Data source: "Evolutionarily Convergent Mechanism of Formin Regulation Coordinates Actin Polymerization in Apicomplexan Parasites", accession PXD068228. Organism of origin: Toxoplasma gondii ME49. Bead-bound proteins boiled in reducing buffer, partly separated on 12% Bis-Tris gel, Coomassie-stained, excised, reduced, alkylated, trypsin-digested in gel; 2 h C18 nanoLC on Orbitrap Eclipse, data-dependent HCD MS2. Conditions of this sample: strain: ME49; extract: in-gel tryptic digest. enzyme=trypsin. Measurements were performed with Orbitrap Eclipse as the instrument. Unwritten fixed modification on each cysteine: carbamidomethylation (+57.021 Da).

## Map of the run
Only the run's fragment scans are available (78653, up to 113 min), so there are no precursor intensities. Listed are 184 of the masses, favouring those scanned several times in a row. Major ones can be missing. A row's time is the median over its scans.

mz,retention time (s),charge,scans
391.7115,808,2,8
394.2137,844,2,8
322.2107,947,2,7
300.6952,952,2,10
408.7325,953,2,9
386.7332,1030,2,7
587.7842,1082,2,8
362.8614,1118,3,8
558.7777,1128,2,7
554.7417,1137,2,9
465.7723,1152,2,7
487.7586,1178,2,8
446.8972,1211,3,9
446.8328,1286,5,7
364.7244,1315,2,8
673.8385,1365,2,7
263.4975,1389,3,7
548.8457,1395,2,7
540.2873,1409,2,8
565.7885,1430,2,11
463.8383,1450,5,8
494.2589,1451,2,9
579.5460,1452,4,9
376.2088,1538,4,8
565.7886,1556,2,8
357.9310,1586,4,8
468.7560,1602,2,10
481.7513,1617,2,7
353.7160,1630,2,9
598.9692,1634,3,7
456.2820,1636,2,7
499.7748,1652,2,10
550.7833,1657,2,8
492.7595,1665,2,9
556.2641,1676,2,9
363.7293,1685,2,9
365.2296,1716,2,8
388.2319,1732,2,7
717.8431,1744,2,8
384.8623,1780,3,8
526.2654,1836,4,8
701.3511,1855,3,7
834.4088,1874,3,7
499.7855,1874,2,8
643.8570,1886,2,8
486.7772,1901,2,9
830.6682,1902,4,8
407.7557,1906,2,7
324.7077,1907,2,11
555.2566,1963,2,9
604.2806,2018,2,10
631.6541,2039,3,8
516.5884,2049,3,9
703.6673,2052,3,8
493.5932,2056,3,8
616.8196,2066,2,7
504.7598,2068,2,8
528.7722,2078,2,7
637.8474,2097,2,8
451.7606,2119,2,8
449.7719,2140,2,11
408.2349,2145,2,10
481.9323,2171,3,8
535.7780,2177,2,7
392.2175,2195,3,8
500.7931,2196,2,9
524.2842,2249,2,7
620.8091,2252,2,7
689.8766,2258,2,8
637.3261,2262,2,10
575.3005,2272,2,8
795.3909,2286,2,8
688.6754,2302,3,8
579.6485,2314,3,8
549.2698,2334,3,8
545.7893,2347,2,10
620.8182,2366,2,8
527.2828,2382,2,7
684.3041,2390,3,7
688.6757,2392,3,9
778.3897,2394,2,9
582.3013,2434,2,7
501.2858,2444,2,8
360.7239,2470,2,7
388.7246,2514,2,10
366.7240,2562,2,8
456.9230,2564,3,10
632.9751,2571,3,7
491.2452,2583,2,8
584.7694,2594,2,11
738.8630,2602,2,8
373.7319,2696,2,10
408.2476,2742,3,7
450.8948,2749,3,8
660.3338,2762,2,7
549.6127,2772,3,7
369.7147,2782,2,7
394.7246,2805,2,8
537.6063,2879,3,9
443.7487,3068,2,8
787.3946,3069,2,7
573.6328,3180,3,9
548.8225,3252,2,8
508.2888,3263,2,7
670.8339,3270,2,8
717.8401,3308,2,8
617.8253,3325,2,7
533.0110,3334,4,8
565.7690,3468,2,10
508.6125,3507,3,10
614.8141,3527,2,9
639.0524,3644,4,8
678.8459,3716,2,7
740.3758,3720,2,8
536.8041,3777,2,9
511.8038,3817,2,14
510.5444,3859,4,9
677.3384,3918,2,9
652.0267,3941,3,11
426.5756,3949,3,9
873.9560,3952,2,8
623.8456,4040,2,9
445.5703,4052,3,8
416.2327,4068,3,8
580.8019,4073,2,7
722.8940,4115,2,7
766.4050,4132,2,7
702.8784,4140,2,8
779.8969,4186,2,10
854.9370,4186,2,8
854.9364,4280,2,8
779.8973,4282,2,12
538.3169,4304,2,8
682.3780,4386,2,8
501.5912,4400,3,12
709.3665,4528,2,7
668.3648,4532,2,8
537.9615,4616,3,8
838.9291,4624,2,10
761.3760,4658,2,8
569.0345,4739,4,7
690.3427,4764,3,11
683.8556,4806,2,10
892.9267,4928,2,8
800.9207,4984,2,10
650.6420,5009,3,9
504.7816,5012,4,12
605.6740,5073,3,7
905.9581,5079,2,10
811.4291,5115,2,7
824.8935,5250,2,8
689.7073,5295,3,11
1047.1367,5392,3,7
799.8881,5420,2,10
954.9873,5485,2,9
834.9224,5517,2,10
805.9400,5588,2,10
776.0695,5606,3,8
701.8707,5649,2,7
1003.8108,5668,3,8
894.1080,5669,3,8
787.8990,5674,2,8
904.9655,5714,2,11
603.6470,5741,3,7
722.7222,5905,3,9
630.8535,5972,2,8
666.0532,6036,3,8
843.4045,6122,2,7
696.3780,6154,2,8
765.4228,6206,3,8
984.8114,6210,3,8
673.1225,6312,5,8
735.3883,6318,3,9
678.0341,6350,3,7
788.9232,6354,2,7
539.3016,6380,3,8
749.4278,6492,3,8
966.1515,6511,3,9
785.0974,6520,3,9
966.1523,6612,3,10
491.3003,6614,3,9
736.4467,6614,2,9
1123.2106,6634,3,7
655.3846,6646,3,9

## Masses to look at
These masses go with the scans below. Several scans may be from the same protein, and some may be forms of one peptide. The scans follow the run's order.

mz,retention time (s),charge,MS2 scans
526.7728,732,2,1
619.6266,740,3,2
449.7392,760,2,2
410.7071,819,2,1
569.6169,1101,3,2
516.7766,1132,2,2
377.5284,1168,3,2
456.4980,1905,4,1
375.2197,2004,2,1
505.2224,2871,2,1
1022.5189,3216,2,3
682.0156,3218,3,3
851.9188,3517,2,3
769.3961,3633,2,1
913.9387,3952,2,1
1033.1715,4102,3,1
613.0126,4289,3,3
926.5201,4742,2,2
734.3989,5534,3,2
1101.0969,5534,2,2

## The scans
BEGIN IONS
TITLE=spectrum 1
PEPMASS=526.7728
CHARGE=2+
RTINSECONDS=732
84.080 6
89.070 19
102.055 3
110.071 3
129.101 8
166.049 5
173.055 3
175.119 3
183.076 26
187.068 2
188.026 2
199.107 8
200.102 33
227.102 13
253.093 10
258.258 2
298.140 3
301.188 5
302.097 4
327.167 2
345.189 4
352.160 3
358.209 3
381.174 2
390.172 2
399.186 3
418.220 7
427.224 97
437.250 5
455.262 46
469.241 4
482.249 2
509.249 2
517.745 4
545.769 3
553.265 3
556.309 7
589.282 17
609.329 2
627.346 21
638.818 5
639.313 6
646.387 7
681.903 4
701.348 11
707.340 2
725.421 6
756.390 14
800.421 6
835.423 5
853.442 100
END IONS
Likeliest peptide: AQPEATPGPGK
Conf.: 99%
Competing matches: none
Protein: RNA recognition motif-containing protein (TGME49_265250, S8EZA8)
Fragment assignments: 301.188 is y(3), 358.209 is y(4), 455.262 is y(5), 556.309 is y(6), 627.346 is y(7), 756.390 is y(8), 853.442 is y(9), 427.224 is y(9)^2, 200.102 is b(2), 129.101 is y(1)-H2O, 418.220 is y(9)-H2O^2, 482.249 is y(10)-H2O^2, 183.076 is b(2)-NH3, 199.107 is internal-TP, 227.102 is internal-PE, 298.140 is internal-PEA, 327.167 is internal-ATPG, 399.186 is internal-PEAT, 553.265 is internal-PEATPG, 84.080 is imm(K-NH3), 102.055 is imm(E)

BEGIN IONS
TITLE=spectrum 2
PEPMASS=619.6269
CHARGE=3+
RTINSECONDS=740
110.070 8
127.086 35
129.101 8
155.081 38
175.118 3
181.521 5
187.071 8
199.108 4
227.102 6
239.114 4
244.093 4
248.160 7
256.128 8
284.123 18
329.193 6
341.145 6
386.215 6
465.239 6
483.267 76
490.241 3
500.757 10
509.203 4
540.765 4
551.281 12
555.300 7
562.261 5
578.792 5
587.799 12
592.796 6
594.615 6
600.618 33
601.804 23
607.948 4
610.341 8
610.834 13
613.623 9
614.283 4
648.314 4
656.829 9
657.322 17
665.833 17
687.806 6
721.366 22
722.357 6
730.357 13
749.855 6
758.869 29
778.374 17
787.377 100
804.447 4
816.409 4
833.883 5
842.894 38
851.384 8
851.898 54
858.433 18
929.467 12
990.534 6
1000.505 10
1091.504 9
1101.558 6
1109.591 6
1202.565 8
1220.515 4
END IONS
Likeliest peptide: GPEGGEQTTAAHTHPGPGR
Conf.: 99%
Competing matches: none
Protein: RNA recognition motif-containing protein (TGME49_265250, S8EZA8)
Fragment assignments: 175.118 is y(1), 329.193 is y(3), 386.215 is y(4), 483.267 is y(5), 721.366 is y(7), 858.433 is y(8), 929.467 is y(9), 465.239 is y(9)^2, 1000.505 is y(10), 500.757 is y(10)^2, 1101.558 is y(11), 551.281 is y(11)^2, 601.804 is y(12)^2, 665.833 is y(13)^2, 730.357 is y(14)^2, 758.869 is y(15)^2, 787.377 is y(16)^2, 851.898 is y(17)^2, 600.618 is y(18)^3, 155.081 is b(2), 284.123 is b(3), 341.145 is b(4), 687.806 is b(14)^2, 592.796 is y(12)-H2O^2, 656.829 is y(13)-H2O^2, 657.322 is y(13)-NH3^2, 749.855 is y(15)-H2O^2, 778.374 is y(16)-H2O^2, 842.894 is y(17)-H2O^2, 509.203 is b(6)-H2O, 1220.515 is b(13)-NH3, 127.086 is a(2), 256.128 is a(3), 613.623 is precursor-H2O^3, 187.071 is internal-EG, 199.108 is internal-PE-CO, 227.102 is internal-PE, 239.114 is internal-HT, 244.093 is internal-EGG, 110.070 is imm(H)

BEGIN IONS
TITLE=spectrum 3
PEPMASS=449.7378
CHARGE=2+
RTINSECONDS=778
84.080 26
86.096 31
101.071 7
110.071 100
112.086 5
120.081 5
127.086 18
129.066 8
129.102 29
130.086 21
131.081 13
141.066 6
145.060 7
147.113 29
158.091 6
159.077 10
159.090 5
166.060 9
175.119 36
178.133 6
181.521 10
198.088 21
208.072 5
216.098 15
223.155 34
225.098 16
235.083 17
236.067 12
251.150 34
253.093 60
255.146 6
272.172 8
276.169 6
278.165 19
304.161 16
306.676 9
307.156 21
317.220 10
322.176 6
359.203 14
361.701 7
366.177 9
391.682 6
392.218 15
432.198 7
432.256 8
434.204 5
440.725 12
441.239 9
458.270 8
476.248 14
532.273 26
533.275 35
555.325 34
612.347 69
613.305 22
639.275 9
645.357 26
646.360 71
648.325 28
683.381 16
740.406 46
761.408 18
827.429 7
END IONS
Likeliest peptide: ASGAGPVSPR
Conf.: 90%
Competing matches: none
Protein: RNA recognition motif-containing protein (TGME49_265250, S8EZA8)
Fragment assignments: 175.119 is y(1), 272.172 is y(2), 359.203 is y(3), 458.270 is y(4), 555.325 is y(5), 278.165 is y(5)^2, 612.347 is y(6), 306.676 is y(6)^2, 683.381 is y(7), 740.406 is y(8), 827.429 is y(9), 159.077 is b(2), 216.098 is b(3), 158.091 is y(1)-NH3, 255.146 is y(2)-NH3, 441.239 is y(4)-NH3, 361.701 is y(8)-H2O^2, 141.066 is b(2)-H2O, 198.088 is b(3)-H2O, 131.081 is a(2), 112.086 is imm(R-NH3)

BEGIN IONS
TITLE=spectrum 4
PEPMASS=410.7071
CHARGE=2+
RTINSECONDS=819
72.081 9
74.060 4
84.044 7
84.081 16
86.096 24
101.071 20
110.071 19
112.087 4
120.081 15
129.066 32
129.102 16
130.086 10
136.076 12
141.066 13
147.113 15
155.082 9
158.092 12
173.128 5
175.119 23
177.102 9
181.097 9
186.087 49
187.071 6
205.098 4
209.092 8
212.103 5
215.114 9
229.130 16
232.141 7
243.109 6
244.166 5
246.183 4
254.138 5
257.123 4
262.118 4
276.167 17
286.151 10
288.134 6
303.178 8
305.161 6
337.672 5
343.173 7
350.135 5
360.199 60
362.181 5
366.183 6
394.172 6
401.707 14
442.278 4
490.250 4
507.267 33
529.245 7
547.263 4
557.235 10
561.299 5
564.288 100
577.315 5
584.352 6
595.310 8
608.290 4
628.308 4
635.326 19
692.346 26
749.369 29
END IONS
Likeliest peptide: AGGAGFGAGR
Conf.: 99%
Competing matches: none
Protein: RNA recognition motif-containing protein (TGME49_265250, S8EZA8)
Fragment assignments: 175.119 is y(1), 232.141 is y(2), 303.178 is y(3), 360.199 is y(4), 507.267 is y(5), 254.138 is y(5)^2, 564.288 is y(6), 635.326 is y(7), 692.346 is y(8), 749.369 is y(9), 129.066 is b(2), 186.087 is b(3), 257.123 is b(4), 215.114 is y(2)-NH3, 286.151 is y(3)-NH3, 343.173 is y(4)-NH3, 547.263 is y(6)-NH3, 101.071 is a(2), 158.092 is a(3), 229.130 is a(4), 177.102 is internal-GF-CO, 205.098 is internal-GF, 243.109 is internal-GGAG, 262.118 is internal-GFG, 112.087 is imm(R-NH3), 120.081 is imm(F)

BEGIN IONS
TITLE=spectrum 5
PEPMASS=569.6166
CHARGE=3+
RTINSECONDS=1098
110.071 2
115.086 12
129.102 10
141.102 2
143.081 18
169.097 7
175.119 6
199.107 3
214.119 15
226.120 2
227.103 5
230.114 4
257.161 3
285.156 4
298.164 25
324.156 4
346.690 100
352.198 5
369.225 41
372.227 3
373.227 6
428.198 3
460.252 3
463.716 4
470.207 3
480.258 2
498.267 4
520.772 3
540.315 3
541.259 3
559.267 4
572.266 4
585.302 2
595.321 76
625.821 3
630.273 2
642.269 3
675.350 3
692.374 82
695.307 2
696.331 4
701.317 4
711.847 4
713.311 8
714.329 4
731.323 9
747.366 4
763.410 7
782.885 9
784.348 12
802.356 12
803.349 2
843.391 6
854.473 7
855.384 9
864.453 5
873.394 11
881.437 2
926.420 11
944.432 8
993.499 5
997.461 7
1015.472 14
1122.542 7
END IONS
Likeliest peptide: AAAAGDKEETAPPEPPR
Conf.: 99%
Competing matches: none
Protein: RNA recognition motif-containing protein (TGME49_265250, S8EZA8)
Fragment assignments: 175.119 is y(1), 369.225 is y(3), 498.267 is y(4), 595.321 is y(5), 298.164 is y(5)^2, 692.374 is y(6), 346.690 is y(6)^2, 763.410 is y(7), 864.453 is y(8), 993.499 is y(9), 1122.542 is y(10), 625.821 is y(11)^2, 711.847 is y(13)^2, 747.366 is y(14)^2, 782.885 is y(15)^2, 143.081 is b(2), 214.119 is b(3), 285.156 is b(4), 585.302 is b(7), 843.391 is b(9), 944.432 is b(10), 1015.472 is b(11), 352.198 is y(3)-NH3, 480.258 is y(4)-H2O, 675.350 is y(6)-NH3, 696.331 is b(8)-H2O, 926.420 is b(10)-H2O, 463.716 is b(10)-H2O^2, 997.461 is b(11)-H2O, 115.086 is a(2), 257.161 is a(4), 141.102 is internal-AP-CO, 169.097 is internal-AP, 199.107 is internal-PE-CO, 227.103 is internal-PE, 324.156 is internal-PPE

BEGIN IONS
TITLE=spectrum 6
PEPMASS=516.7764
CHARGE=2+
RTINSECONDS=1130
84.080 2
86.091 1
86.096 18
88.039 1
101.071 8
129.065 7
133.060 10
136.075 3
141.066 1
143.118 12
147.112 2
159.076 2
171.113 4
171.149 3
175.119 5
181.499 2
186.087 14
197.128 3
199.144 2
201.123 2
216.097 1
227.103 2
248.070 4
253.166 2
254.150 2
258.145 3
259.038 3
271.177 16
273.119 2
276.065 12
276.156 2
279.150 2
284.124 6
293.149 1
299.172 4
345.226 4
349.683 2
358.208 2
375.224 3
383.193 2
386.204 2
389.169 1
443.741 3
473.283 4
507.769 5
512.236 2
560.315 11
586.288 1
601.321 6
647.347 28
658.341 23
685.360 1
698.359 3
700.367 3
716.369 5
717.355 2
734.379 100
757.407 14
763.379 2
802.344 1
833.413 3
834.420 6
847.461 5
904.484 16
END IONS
Likeliest peptide: GAGLSSSQGLR
Conf.: 99%
Competing matches: none
Protein: RNA recognition motif-containing protein (TGME49_265250, S8EZA8)
Fragment assignments: 175.119 is y(1), 345.226 is y(3), 473.283 is y(4), 560.315 is y(5), 647.347 is y(6), 734.379 is y(7), 847.461 is y(8), 904.484 is y(9), 129.065 is b(2), 186.087 is b(3), 299.172 is b(4), 386.204 is b(5), 271.177 is y(2)-NH3, 716.369 is y(7)-H2O, 717.355 is y(7)-NH3, 443.741 is y(9)-H2O^2, 101.071 is a(2), 358.208 is a(5), 507.769 is precursor-H2O^2, 143.118 is internal-GL-CO, 171.113 is internal-GL, 201.123 is internal-LS, 216.097 is internal-SQ, 258.145 is internal-GLS, 273.119 is internal-SQG, 86.096 is imm(L/I)

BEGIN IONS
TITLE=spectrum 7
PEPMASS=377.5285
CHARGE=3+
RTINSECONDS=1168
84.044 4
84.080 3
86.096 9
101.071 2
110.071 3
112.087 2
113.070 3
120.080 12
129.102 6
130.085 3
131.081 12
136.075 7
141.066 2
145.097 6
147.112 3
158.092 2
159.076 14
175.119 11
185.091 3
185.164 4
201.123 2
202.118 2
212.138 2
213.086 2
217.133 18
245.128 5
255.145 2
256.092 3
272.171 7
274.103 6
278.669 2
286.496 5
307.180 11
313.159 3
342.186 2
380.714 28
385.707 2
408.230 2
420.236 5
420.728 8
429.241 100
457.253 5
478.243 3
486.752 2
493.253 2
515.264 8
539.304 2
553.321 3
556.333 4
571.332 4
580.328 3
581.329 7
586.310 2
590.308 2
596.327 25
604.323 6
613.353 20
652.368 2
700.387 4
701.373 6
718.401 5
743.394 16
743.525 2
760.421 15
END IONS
Likeliest peptide: TGDPFGGARPR
Conf.: 99%
Competing matches: none
Protein: RNA recognition motif-containing protein (TGME49_265250, S8EZA8)
Fragment assignments: 175.119 is y(1), 272.171 is y(2), 556.333 is y(5), 278.669 is y(5)^2, 613.353 is y(6), 307.180 is y(6)^2, 760.421 is y(7), 380.714 is y(7)^2, 429.241 is y(8)^2, 286.496 is y(8)^3, 486.752 is y(9)^2, 515.264 is y(10)^2, 159.076 is b(2), 274.103 is b(3), 158.092 is y(1)-NH3, 255.145 is y(2)-NH3, 539.304 is y(5)-NH3, 596.327 is y(6)-NH3, 743.394 is y(7)-NH3, 420.728 is y(8)-NH3^2, 478.243 is y(9)-NH3^2, 141.066 is b(2)-H2O, 256.092 is b(3)-H2O, 131.081 is a(2), 185.091 is internal-DP-CO, 213.086 is internal-DP, 217.133 is internal-PF-CO, 245.128 is internal-PF, 342.186 is internal-GGAR, 586.310 is internal-PFGGAR, 112.087 is imm(R-NH3), 120.080 is imm(F)

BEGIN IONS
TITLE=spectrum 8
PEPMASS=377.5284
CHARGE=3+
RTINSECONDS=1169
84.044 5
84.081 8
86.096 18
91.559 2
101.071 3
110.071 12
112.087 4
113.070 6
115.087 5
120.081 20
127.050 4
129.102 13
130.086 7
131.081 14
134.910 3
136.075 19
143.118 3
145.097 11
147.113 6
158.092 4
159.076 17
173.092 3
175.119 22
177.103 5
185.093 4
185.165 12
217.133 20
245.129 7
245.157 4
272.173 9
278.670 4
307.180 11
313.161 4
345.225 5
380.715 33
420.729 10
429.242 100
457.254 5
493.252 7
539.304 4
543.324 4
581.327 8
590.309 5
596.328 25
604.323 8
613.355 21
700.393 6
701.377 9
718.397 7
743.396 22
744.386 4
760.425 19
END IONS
The same precursor as scan 7 and at about the same time. Recurring here: that scan's y(1), y(2), y(5)^2, y(6), y(6)^2, y(7), y(7)^2 and y(8)^2.
Likeliest peptide: TGDPFGGARPR
Conf.: 99%
Competing matches: none
Protein: RNA recognition motif-containing protein (TGME49_265250, S8EZA8)
Fragment assignments: 175.119 is y(1), 272.173 is y(2), 278.670 is y(5)^2, 613.355 is y(6), 307.180 is y(6)^2, 760.425 is y(7), 380.715 is y(7)^2, 429.242 is y(8)^2, 159.076 is b(2), 158.092 is y(1)-NH3, 539.304 is y(5)-NH3, 596.328 is y(6)-NH3, 743.396 is y(7)-NH3, 420.729 is y(8)-NH3^2, 131.081 is a(2), 217.133 is internal-PF-CO, 245.129 is internal-PF, 112.087 is imm(R-NH3), 120.081 is imm(F)

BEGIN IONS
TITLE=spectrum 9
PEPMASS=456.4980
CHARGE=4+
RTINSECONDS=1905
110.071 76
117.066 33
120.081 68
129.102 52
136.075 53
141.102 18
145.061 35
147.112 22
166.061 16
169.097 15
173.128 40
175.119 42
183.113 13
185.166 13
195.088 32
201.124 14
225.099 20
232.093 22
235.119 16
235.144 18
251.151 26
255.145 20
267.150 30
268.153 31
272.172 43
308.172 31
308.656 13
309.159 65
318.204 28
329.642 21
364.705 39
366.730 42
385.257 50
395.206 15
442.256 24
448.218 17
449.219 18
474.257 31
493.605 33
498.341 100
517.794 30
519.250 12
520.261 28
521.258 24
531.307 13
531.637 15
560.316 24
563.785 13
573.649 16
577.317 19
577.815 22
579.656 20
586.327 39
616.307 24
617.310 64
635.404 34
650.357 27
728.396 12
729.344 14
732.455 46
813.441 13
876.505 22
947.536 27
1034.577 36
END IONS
Likeliest peptide: SGSLGHLHSAGSPHLLPR
Conf.: 99%
Competing matches: none
Protein: RNA recognition motif-containing protein (TGME49_265250, S8EZA8)
Fragment assignments: 175.119 is y(1), 272.172 is y(2), 385.257 is y(3), 498.341 is y(4), 635.404 is y(5), 318.204 is y(5)^2, 732.455 is y(6), 366.730 is y(6)^2, 876.505 is y(8), 947.536 is y(9), 1034.577 is y(10), 517.794 is y(10)^2, 586.327 is y(11)^2, 493.605 is y(14)^3, 531.307 is y(15)^3, 560.316 is y(16)^3, 145.061 is b(2), 232.093 is b(3), 395.206 is b(8)^2, 255.145 is y(2)-NH3, 577.317 is y(11)-H2O^2, 577.815 is y(11)-NH3^2, 117.066 is a(2), 173.128 is internal-SL-CO, 183.113 is internal-SL-H2O, 195.088 is internal-GH, 201.124 is internal-SL, 225.099 is internal-HS, 235.119 is internal-PH, 251.151 is internal-HL, 308.172 is internal-LGH, 110.071 is imm(H), 531.637 is y(15)^3 isotope

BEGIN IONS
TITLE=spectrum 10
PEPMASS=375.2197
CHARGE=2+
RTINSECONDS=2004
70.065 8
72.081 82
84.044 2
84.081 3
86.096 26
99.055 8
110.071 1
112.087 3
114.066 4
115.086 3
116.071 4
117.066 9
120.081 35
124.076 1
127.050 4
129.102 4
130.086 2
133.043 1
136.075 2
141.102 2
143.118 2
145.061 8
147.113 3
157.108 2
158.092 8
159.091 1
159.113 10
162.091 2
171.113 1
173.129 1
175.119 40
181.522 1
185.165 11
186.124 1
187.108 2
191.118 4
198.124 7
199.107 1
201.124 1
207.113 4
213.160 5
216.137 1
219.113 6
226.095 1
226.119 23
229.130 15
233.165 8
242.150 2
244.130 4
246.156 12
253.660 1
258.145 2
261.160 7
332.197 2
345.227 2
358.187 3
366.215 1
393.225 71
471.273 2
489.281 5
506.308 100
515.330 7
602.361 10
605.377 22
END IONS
Likeliest peptide: GSVLFAR
Conf.: 99%
Competing matches: none
Protein: RNA recognition motif-containing protein (TGME49_265250, S8EZA8)
Fragment assignments: 175.119 is y(1), 246.156 is y(2), 393.225 is y(3), 506.308 is y(4), 253.660 is y(4)^2, 605.377 is y(5), 145.061 is b(2), 244.130 is b(3), 157.108 is y(1)-H2O, 158.092 is y(1)-NH3, 229.130 is y(2)-NH3, 489.281 is y(4)-NH3, 127.050 is b(2)-H2O, 226.119 is b(3)-H2O, 117.066 is a(2), 216.137 is a(3), 366.215 is precursor-H2O^2, 159.113 is internal-SV-CO, 185.165 is internal-VL-CO, 187.108 is internal-SV, 191.118 is internal-FA-CO, 213.160 is internal-VL, 219.113 is internal-FA, 233.165 is internal-LF-CO, 261.160 is internal-LF, 332.197 is internal-LFA, 72.081 is imm(V), 86.096 is imm(L/I), 112.087 is imm(R-NH3), 120.081 is imm(F)

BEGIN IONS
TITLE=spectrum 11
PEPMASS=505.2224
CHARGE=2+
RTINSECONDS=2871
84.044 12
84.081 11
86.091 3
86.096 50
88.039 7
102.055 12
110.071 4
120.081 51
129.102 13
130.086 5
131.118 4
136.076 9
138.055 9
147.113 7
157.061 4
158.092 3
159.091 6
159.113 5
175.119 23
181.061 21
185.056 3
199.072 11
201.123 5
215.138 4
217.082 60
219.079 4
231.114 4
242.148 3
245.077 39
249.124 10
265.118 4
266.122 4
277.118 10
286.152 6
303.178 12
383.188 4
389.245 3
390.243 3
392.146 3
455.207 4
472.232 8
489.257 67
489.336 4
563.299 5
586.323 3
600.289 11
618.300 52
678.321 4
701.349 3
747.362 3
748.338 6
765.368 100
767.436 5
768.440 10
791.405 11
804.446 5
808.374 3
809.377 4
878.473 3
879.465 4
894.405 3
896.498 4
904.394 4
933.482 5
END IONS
Likeliest peptide: DEFEWQR
Conf.: 99%
Competing matches: none
Protein: RNA recognition motif-containing protein (TGME49_265250, S8EZA8)
Fragment assignments: 175.119 is y(1), 303.178 is y(2), 489.257 is y(3), 618.300 is y(4), 765.368 is y(5), 383.188 is y(5)^2, 894.405 is y(6), 245.077 is b(2), 392.146 is b(3), 158.092 is y(1)-NH3, 286.152 is y(2)-NH3, 472.232 is y(3)-NH3, 600.289 is y(4)-H2O, 747.362 is y(5)-H2O, 748.338 is y(5)-NH3, 88.039 is a(1), 217.082 is a(2), 249.124 is internal-EF-CO, 277.118 is internal-EF, 84.044 is imm(E-H2O), 102.055 is imm(E), 120.081 is imm(F), 159.091 is imm(W)

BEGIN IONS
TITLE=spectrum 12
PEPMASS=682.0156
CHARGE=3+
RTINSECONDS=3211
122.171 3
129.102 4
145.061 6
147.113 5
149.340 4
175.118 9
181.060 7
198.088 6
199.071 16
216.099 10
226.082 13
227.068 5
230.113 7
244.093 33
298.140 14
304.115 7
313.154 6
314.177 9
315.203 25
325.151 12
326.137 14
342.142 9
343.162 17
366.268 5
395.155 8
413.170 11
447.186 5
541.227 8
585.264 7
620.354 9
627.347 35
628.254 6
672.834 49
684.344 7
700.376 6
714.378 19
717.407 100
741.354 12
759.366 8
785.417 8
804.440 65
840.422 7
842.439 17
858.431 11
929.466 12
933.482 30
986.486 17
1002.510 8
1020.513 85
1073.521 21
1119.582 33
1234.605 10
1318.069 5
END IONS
Likeliest peptide: SGSGAATAVGVLSGSGASPSGAPAK
Conf.: 99%
Competing matches: none
Protein: RNA recognition motif-containing protein (TGME49_265250, S8EZA8)
Fragment assignments: 147.113 is y(1), 315.203 is y(3), 627.347 is y(7), 314.177 is y(7)^2, 714.378 is y(8), 785.417 is y(9), 842.439 is y(10), 929.466 is y(11), 986.486 is y(12), 1073.521 is y(13), 145.061 is b(2), 759.366 is b(10), 858.431 is b(11), 129.102 is y(1)-H2O, 342.142 is b(5)-H2O, 585.264 is b(8)-H2O, 741.354 is b(10)-H2O, 840.422 is b(11)-H2O, 198.088 is internal-SGA-H2O, 216.099 is internal-SGA
Likely co-fragmented peptide: QDVSESPGGFLAR (2+), giving 175.118 is y(1), 244.093 is b(2), 343.162 is b(3), 620.354 is y(6), 717.407 is y(7), 804.440 is y(8), 933.482 is y(9), 1020.513 is y(10), 1119.582 is y(11), 1234.605 is y(12)

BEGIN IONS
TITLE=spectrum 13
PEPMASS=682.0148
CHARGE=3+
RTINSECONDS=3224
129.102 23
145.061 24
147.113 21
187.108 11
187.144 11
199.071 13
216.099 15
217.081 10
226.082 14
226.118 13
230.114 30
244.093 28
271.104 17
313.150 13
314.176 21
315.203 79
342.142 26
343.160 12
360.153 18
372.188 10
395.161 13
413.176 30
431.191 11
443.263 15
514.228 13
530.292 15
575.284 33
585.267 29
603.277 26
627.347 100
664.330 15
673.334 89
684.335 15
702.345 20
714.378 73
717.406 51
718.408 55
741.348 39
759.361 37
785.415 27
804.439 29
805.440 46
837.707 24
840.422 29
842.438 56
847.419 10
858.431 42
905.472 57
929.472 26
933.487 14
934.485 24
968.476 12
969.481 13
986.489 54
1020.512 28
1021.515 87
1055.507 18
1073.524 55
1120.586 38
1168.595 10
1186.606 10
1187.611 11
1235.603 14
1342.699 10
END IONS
Same precursor as scan 12 and at about the same time. Shared peaks include that scan's y(7), y(7)^2, y(8), y(9), y(10), y(11), y(12) and y(13).
Likeliest peptide: SGSGAATAVGVLSGSGASPSGAPAK
Conf.: 99%
Competing matches: none
Protein: RNA recognition motif-containing protein (TGME49_265250, S8EZA8)
Fragment assignments: 147.113 is y(1), 315.203 is y(3), 443.263 is y(5), 530.292 is y(6), 627.347 is y(7), 314.176 is y(7)^2, 714.378 is y(8), 785.415 is y(9), 842.438 is y(10), 929.472 is y(11), 986.489 is y(12), 1073.524 is y(13), 1186.606 is y(14), 1342.699 is y(16), 145.061 is b(2), 360.153 is b(5), 431.191 is b(6), 603.277 is b(8), 702.345 is b(9), 759.361 is b(10), 858.431 is b(11), 129.102 is y(1)-H2O, 968.476 is y(12)-H2O, 1055.507 is y(13)-H2O, 1168.595 is y(14)-H2O, 271.104 is b(4)-H2O, 342.142 is b(5)-H2O, 413.176 is b(6)-H2O, 514.228 is b(7)-H2O, 585.267 is b(8)-H2O, 684.335 is b(9)-H2O, 741.348 is b(10)-H2O, 840.422 is b(11)-H2O, 216.099 is internal-SGA, 226.118 is internal-GAP, 313.150 is internal-GASP, 969.481 is y(12)-H2O isotope, 1187.611 is y(14) isotope
Likely co-fragmented peptide: QDVSESPGGFLAR (2+), giving 244.093 is b(2), 343.160 is b(3), 717.406 is y(7), 804.439 is y(8), 933.487 is y(9), 1020.512 is y(10)

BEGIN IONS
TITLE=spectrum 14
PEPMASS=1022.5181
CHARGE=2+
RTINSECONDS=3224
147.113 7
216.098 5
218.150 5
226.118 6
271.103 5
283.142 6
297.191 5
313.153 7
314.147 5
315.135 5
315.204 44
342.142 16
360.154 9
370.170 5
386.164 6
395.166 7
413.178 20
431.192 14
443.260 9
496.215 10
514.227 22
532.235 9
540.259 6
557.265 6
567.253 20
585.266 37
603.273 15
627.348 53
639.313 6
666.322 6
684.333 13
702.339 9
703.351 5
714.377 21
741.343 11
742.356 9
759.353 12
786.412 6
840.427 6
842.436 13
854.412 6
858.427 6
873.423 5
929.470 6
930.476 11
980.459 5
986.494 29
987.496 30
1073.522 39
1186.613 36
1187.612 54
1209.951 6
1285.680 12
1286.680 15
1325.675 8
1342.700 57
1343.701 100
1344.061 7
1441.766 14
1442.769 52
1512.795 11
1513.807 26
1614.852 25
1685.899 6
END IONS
The same neutral mass as scan 13, in a different charge state and at about the same time. The peaks in common include that scan's y(7), y(8), y(10), y(11), y(12), y(13), y(14) and y(16).
Likeliest peptide: SGSGAATAVGVLSGSGASPSGAPAK
Conf.: 99%
Competing matches: none
Protein: RNA recognition motif-containing protein (TGME49_265250, S8EZA8)
Fragment assignments: 147.113 is y(1), 218.150 is y(2), 315.204 is y(3), 443.260 is y(5), 627.348 is y(7), 714.377 is y(8), 842.436 is y(10), 929.470 is y(11), 986.494 is y(12), 1073.522 is y(13), 1186.613 is y(14), 1285.680 is y(15), 1342.700 is y(16), 1441.766 is y(17), 1512.795 is y(18), 360.154 is b(5), 431.192 is b(6), 532.235 is b(7), 603.273 is b(8), 702.339 is b(9), 759.353 is b(10), 858.427 is b(11), 297.191 is y(3)-H2O, 1325.675 is y(16)-NH3, 271.103 is b(4)-H2O, 342.142 is b(5)-H2O, 413.178 is b(6)-H2O, 514.227 is b(7)-H2O, 585.266 is b(8)-H2O, 684.333 is b(9)-H2O, 741.343 is b(10)-H2O, 840.427 is b(11)-H2O, 216.098 is internal-SGA, 226.118 is internal-GAP, 313.153 is internal-GASP, 987.496 is y(12) isotope, 1286.680 is y(15) isotope

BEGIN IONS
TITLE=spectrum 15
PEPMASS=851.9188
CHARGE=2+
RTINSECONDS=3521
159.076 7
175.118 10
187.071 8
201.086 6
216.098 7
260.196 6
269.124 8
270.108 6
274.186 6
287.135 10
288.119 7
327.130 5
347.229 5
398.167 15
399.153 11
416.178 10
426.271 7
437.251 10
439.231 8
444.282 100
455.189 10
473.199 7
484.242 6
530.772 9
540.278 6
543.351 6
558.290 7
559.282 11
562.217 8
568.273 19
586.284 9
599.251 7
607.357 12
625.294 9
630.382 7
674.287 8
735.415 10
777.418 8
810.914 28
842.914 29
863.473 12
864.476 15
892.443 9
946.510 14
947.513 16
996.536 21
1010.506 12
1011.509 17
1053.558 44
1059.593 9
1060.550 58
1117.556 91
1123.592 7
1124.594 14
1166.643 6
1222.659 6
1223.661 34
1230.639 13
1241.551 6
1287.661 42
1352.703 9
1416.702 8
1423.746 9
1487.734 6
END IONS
Likeliest peptide: GETGAGLGPADM(ox)SVPSLK
Conf.: 99%
Competing matches: none
Protein: RNA recognition motif-containing protein (TGME49_265250, S8EZA8)
Fragment assignments: 260.196 is y(2), 347.229 is y(3), 444.282 is y(4), 543.351 is y(5), 630.382 is y(6), 777.418 is y(7), 892.443 is y(8), 530.772 is y(10)^2, 1117.556 is y(11), 559.282 is y(11)^2, 1230.639 is y(12), 1287.661 is y(13), 187.071 is b(2), 288.119 is b(3), 416.178 is b(5), 473.199 is b(6), 586.284 is b(7), 426.271 is y(4)-H2O, 996.536 is y(10)-CH4SO, 1053.558 is y(11)-CH4SO, 1166.643 is y(12)-CH4SO, 1223.661 is y(13)-CH4SO, 270.108 is b(3)-H2O, 327.130 is b(4)-H2O, 398.167 is b(5)-H2O, 455.189 is b(6)-H2O, 568.273 is b(7)-H2O, 625.294 is b(8)-H2O, 1241.551 is b(14)-H2O, 159.076 is a(2), 558.290 is a(7), 842.914 is precursor-H2O^2
Likely co-fragmented peptide: QSAEYLM(ox)QQGLYVR (2+), giving 175.118 is y(1), 216.098 is b(2), 274.186 is y(2), 287.135 is b(3), 437.251 is y(3), 607.357 is y(5), 735.415 is y(6), 863.473 is y(7), 1010.506 is y(8), 1123.592 is y(9)

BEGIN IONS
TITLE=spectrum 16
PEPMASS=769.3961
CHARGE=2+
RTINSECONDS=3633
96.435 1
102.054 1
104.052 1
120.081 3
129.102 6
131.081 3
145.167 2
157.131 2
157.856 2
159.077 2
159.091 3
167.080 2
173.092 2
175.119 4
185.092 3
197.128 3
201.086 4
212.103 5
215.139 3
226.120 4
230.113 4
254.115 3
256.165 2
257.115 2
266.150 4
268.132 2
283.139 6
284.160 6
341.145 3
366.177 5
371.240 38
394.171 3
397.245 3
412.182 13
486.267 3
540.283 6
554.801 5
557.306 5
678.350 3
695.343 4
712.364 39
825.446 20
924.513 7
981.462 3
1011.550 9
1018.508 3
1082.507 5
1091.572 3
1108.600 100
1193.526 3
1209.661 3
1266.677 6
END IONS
Likeliest peptide: EAAGTPSVLPEDPVR
Conf.: 99%
Competing matches: none
Protein: RNA recognition motif-containing protein (TGME49_265250, S8EZA8)
Fragment assignments: 175.119 is y(1), 371.240 is y(3), 486.267 is y(4), 712.364 is y(6), 825.446 is y(7), 924.513 is y(8), 1011.550 is y(9), 1108.600 is y(10), 554.801 is y(10)^2, 1209.661 is y(11), 1266.677 is y(12), 201.086 is b(2), 1091.572 is y(10)-NH3, 254.115 is b(3)-H2O, 412.182 is b(5)-H2O, 695.343 is b(8)-H2O, 102.054 is a(1), 173.092 is a(2), 131.081 is internal-GT-CO, 159.077 is internal-GT, 167.080 is internal-PS-H2O, 185.092 is internal-PS, 197.128 is internal-PV, 212.103 is internal-AGT-H2O, 230.113 is internal-AGT, 266.150 is internal-PSV-H2O, 284.160 is internal-PSV, 397.245 is internal-PSVL

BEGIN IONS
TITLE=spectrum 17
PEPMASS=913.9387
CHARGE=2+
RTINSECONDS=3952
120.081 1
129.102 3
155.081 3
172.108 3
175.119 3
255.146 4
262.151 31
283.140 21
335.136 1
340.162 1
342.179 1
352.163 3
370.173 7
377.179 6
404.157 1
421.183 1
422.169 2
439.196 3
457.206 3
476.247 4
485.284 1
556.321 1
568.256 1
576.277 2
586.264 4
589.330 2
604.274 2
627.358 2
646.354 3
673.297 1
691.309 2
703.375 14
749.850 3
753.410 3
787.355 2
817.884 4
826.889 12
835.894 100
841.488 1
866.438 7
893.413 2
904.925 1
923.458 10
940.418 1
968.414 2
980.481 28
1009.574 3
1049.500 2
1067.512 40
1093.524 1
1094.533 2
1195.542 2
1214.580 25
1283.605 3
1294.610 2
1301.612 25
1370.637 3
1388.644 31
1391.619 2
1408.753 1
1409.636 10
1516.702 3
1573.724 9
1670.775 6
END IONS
Likeliest peptide: GVPGQSSFSGGYGGLVDSR
Conf.: 99%
Competing matches: none
Protein: RNA recognition motif-containing protein (TGME49_265250, S8EZA8)
Fragment assignments: 175.119 is y(1), 262.151 is y(2), 377.179 is y(3), 476.247 is y(4), 589.330 is y(5), 646.354 is y(6), 703.375 is y(7), 866.438 is y(8), 923.458 is y(9), 980.481 is y(10), 1067.512 is y(11), 1214.580 is y(12), 1301.612 is y(13), 1388.644 is y(14), 1516.702 is y(15), 1573.724 is y(16), 1670.775 is y(17), 835.894 is y(17)^2, 1049.500 is y(11)-H2O, 1283.605 is y(13)-H2O, 1370.637 is y(14)-H2O, 749.850 is y(15)-H2O^2, 826.889 is y(17)-H2O^2, 129.102 is a(2), 904.925 is precursor-H2O^2, 155.081 is internal-PG, 283.140 is internal-PGQ, 335.136 is internal-GGYG, 370.173 is internal-PGQS, 457.206 is internal-PGQSS, 604.274 is internal-PGQSSF, 120.081 is imm(F)

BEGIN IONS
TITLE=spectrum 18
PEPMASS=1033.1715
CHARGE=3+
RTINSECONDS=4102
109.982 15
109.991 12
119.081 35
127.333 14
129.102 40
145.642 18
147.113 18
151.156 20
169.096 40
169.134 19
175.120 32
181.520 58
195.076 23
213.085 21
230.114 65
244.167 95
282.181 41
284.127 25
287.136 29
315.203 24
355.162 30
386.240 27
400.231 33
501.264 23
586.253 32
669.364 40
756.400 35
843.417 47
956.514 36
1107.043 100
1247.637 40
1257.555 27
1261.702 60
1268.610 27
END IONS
Likeliest peptide: TQGSTEPALPVAEGGKCEETVLSSPADAAPK
Conf.: 90%
Competing matches: none
Protein: RNA recognition motif-containing protein (TGME49_265250, S8EZA8)
Fragment assignments: 147.113 is y(1), 244.167 is y(2), 315.203 is y(3), 386.240 is y(4), 501.264 is y(5), 669.364 is y(7), 756.400 is y(8), 843.417 is y(9), 956.514 is y(10), 1107.043 is y(22)^2, 1247.637 is y(25)^2, 230.114 is b(2), 287.136 is b(3), 129.102 is y(1)-H2O, 213.085 is b(2)-NH3, 586.253 is b(6)-H2O, 169.096 is internal-PA, 282.181 is internal-PAL, 284.127 is internal-PAD, 355.162 is internal-PADA

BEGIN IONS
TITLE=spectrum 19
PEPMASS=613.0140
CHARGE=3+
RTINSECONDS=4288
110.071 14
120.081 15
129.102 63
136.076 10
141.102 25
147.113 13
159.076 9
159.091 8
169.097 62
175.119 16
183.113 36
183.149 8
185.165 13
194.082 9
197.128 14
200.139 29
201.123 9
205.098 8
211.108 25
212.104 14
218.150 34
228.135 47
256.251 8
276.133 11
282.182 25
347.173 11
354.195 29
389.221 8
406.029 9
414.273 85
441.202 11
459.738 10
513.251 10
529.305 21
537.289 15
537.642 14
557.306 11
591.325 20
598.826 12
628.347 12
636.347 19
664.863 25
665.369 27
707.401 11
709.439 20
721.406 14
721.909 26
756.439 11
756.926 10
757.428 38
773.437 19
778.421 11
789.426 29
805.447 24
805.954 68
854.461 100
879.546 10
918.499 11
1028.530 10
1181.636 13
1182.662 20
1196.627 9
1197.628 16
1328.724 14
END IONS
Likeliest peptide: LNPAIFGAAKPIDDPVAK
Conf.: 99%
Competing matches: none
Protein: RNA recognition motif-containing protein (TGME49_265250, S8EZA8)
Fragment assignments: 147.113 is y(1), 218.150 is y(2), 414.273 is y(4), 854.461 is y(8), 591.325 is y(12)^2, 1328.724 is y(13), 664.863 is y(13)^2, 721.406 is y(14)^2, 756.926 is y(15)^2, 805.447 is y(16)^2, 228.135 is b(2), 129.102 is y(1)-H2O, 201.123 is y(2)-NH3, 211.108 is b(2)-NH3, 200.139 is a(2), 276.133 is internal-FGA, 282.182 is internal-PAI, 347.173 is internal-FGAA, 389.221 is internal-AIFG, 557.306 is internal-PAIFGA, 120.081 is imm(F), 665.369 is y(13)^2 isotope

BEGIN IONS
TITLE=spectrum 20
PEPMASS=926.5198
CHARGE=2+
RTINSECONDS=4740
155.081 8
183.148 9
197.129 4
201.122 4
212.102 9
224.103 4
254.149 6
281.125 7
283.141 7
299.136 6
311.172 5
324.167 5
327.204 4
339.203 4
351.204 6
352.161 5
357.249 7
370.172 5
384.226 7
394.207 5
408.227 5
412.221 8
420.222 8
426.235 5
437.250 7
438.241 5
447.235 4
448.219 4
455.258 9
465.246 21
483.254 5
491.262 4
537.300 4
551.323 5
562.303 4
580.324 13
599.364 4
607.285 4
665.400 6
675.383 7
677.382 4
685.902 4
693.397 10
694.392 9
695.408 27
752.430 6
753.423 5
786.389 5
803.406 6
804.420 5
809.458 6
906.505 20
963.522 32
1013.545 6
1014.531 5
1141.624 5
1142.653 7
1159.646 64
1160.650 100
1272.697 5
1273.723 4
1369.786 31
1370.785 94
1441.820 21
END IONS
Likeliest peptide: GPGSLAPIPVGPGGPPGSPLK
Conf.: 99%
Competing matches: none
Protein: RNA recognition motif-containing protein (TGME49_265250, S8EZA8)
Fragment assignments: 357.249 is y(3), 695.408 is y(7), 752.430 is y(8), 809.458 is y(9), 906.505 is y(10), 963.522 is y(11), 1159.646 is y(13), 580.324 is y(13)^2, 1369.786 is y(15), 155.081 is b(2), 212.102 is b(3), 299.136 is b(4), 412.221 is b(5), 483.254 is b(6), 693.397 is b(8), 1141.624 is y(13)-H2O, 281.125 is b(4)-H2O, 394.207 is b(5)-H2O, 465.246 is b(6)-H2O, 562.303 is b(7)-H2O, 675.383 is b(8)-H2O, 384.226 is a(5), 455.258 is a(6), 665.400 is a(8), 197.129 is internal-PV, 201.122 is internal-SL, 254.149 is internal-PVG, 311.172 is internal-VGPG, 351.204 is internal-PVGP, 408.227 is internal-PVGPG, 426.235 is internal-PGSLA

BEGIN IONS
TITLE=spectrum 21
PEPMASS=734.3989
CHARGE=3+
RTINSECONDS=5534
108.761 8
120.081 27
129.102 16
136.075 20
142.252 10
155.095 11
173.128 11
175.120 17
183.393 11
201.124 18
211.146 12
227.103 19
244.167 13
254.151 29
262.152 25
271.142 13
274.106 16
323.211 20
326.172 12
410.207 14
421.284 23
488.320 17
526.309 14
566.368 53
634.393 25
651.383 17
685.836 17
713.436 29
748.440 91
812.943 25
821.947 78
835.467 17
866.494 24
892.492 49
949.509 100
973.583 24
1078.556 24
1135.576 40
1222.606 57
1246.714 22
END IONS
Likeliest peptide: ISAISSPPLLSGEGGSPYLLSR
Conf.: 99%
Competing matches: none
Protein: RNA recognition motif-containing protein (TGME49_265250, S8EZA8)
Fragment assignments: 175.120 is y(1), 262.152 is y(2), 488.320 is y(4), 651.383 is y(5), 748.440 is y(6), 835.467 is y(7), 892.492 is y(8), 949.509 is y(9), 1078.556 is y(10), 1135.576 is y(11), 1222.606 is y(12), 821.947 is y(16)^2, 201.124 is b(2), 866.494 is b(9), 812.943 is y(16)-H2O^2, 254.151 is b(3)-H2O, 173.128 is a(2), 244.167 is a(3), 211.146 is internal-PL, 274.106 is internal-SGE, 421.284 is internal-PPLL, 136.075 is imm(Y)

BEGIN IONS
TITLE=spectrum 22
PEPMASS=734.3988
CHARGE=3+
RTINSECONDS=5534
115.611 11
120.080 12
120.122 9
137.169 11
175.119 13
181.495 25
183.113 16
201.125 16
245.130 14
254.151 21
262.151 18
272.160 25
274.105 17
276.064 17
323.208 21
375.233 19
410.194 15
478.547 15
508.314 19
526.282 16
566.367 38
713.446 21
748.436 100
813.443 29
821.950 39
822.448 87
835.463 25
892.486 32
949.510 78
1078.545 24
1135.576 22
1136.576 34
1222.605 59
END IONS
The same precursor as scan 21 and at about the same time. The peaks in common include scan 21's y(6), y(7), y(8), y(9), y(10), y(11), y(12) and y(16)^2.
Likeliest peptide: ISAISSPPLLSGEGGSPYLLSR
Conf.: 99%
Competing matches: none
Protein: RNA recognition motif-containing protein (TGME49_265250, S8EZA8)
Fragment assignments: 175.119 is y(1), 262.151 is y(2), 375.233 is y(3), 748.436 is y(6), 835.463 is y(7), 892.486 is y(8), 949.510 is y(9), 1078.545 is y(10), 1135.576 is y(11), 1222.605 is y(12), 821.950 is y(16)^2, 201.125 is b(2), 272.160 is b(3), 813.443 is y(16)-NH3^2, 183.113 is b(2)-H2O, 254.151 is b(3)-H2O, 274.105 is internal-SGE, 508.314 is internal-PPLLS

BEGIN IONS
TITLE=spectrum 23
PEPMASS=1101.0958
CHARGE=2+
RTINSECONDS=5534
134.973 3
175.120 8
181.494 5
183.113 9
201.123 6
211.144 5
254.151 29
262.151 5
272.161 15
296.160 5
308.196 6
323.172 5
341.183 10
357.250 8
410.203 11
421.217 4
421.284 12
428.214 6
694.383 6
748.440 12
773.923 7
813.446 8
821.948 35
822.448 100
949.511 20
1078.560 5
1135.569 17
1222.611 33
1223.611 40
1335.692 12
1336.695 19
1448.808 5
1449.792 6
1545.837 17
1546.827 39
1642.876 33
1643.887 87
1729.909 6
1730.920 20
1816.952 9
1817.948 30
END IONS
Same neutral mass as scan 21, at another charge and at about the same time. The peaks in common include that scan's y(1), y(2), y(6), y(9), y(10), y(11), y(12) and y(16)^2.
Likeliest peptide: ISAISSPPLLSGEGGSPYLLSR
Conf.: 99%
Competing matches: none
Protein: RNA recognition motif-containing protein (TGME49_265250, S8EZA8)
Fragment assignments: 175.120 is y(1), 262.151 is y(2), 748.440 is y(6), 949.511 is y(9), 1078.560 is y(10), 1135.569 is y(11), 1222.611 is y(12), 1335.692 is y(13), 1545.837 is y(15), 1642.876 is y(16), 821.948 is y(16)^2, 1729.909 is y(17), 1816.952 is y(18), 201.123 is b(2), 272.161 is b(3), 813.446 is y(16)-NH3^2, 183.113 is b(2)-H2O, 254.151 is b(3)-H2O, 308.196 is internal-PPL, 421.284 is internal-PPLL, 1223.611 is y(12) isotope, 1336.695 is y(13) isotope

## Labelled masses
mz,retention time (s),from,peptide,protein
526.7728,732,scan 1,AQPEATPGPGK,RNA recognition motif-containing protein (S8EZA8)
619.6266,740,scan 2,GPEGGEQTTAAHTHPGPGR,RNA recognition motif-containing protein (S8EZA8)
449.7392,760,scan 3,ASGAGPVSPR,RNA recognition motif-containing protein (S8EZA8)
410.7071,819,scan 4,AGGAGFGAGR,RNA recognition motif-containing protein (S8EZA8)
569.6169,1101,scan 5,AAAAGDKEETAPPEPPR,RNA recognition motif-containing protein (S8EZA8)
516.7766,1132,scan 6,GAGLSSSQGLR,RNA recognition motif-containing protein (S8EZA8)
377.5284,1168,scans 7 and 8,TGDPFGGARPR,RNA recognition motif-containing protein (S8EZA8)
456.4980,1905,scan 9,SGSLGHLHSAGSPHLLPR,RNA recognition motif-containing protein (S8EZA8)
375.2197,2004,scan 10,GSVLFAR,RNA recognition motif-containing protein (S8EZA8)
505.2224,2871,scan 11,DEFEWQR,RNA recognition motif-containing protein (S8EZA8)
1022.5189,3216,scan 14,SGSGAATAVGVLSGSGASPSGAPAK,RNA recognition motif-containing protein (S8EZA8)
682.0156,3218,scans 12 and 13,SGSGAATAVGVLSGSGASPSGAPAK,RNA recognition motif-containing protein (S8EZA8)
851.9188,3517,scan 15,GETGAGLGPADM(ox)SVPSLK,RNA recognition motif-containing protein (S8EZA8)
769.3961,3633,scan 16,EAAGTPSVLPEDPVR,RNA recognition motif-containing protein (S8EZA8)
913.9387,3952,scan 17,GVPGQSSFSGGYGGLVDSR,RNA recognition motif-containing protein (S8EZA8)
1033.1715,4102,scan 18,TQGSTEPALPVAEGGKCEETVLSSPADAAPK,RNA recognition motif-containing protein (S8EZA8)
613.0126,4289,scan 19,LNPAIFGAAKPIDDPVAK,RNA recognition motif-containing protein (S8EZA8)
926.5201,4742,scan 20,GPGSLAPIPVGPGGPPGSPLK,RNA recognition motif-containing protein (S8EZA8)
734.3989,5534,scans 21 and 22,ISAISSPPLLSGEGGSPYLLSR,RNA recognition motif-containing protein (S8EZA8)
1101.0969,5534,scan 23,ISAISSPPLLSGEGGSPYLLSR,RNA recognition motif-containing protein (S8EZA8)

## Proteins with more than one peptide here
- Scans 1, 2, 3, 4, 5, 6, 7, 8, 9, 10, 11, 12, 13, 14, 15, 16, 17, 18, 19, 20, 21, 22 and 23: 18 peptides of RNA recognition motif-containing protein (TGME49_265250, S8EZA8). These scans cover residues 2-32, 83-93, 185-203, 315-325, 345-366, 370-387, 453-462, 510-526, 549-566, 591-618, 647-653, 677-695, 767-784, 787-801, 883-907 and 915-935 of its 1564 residues.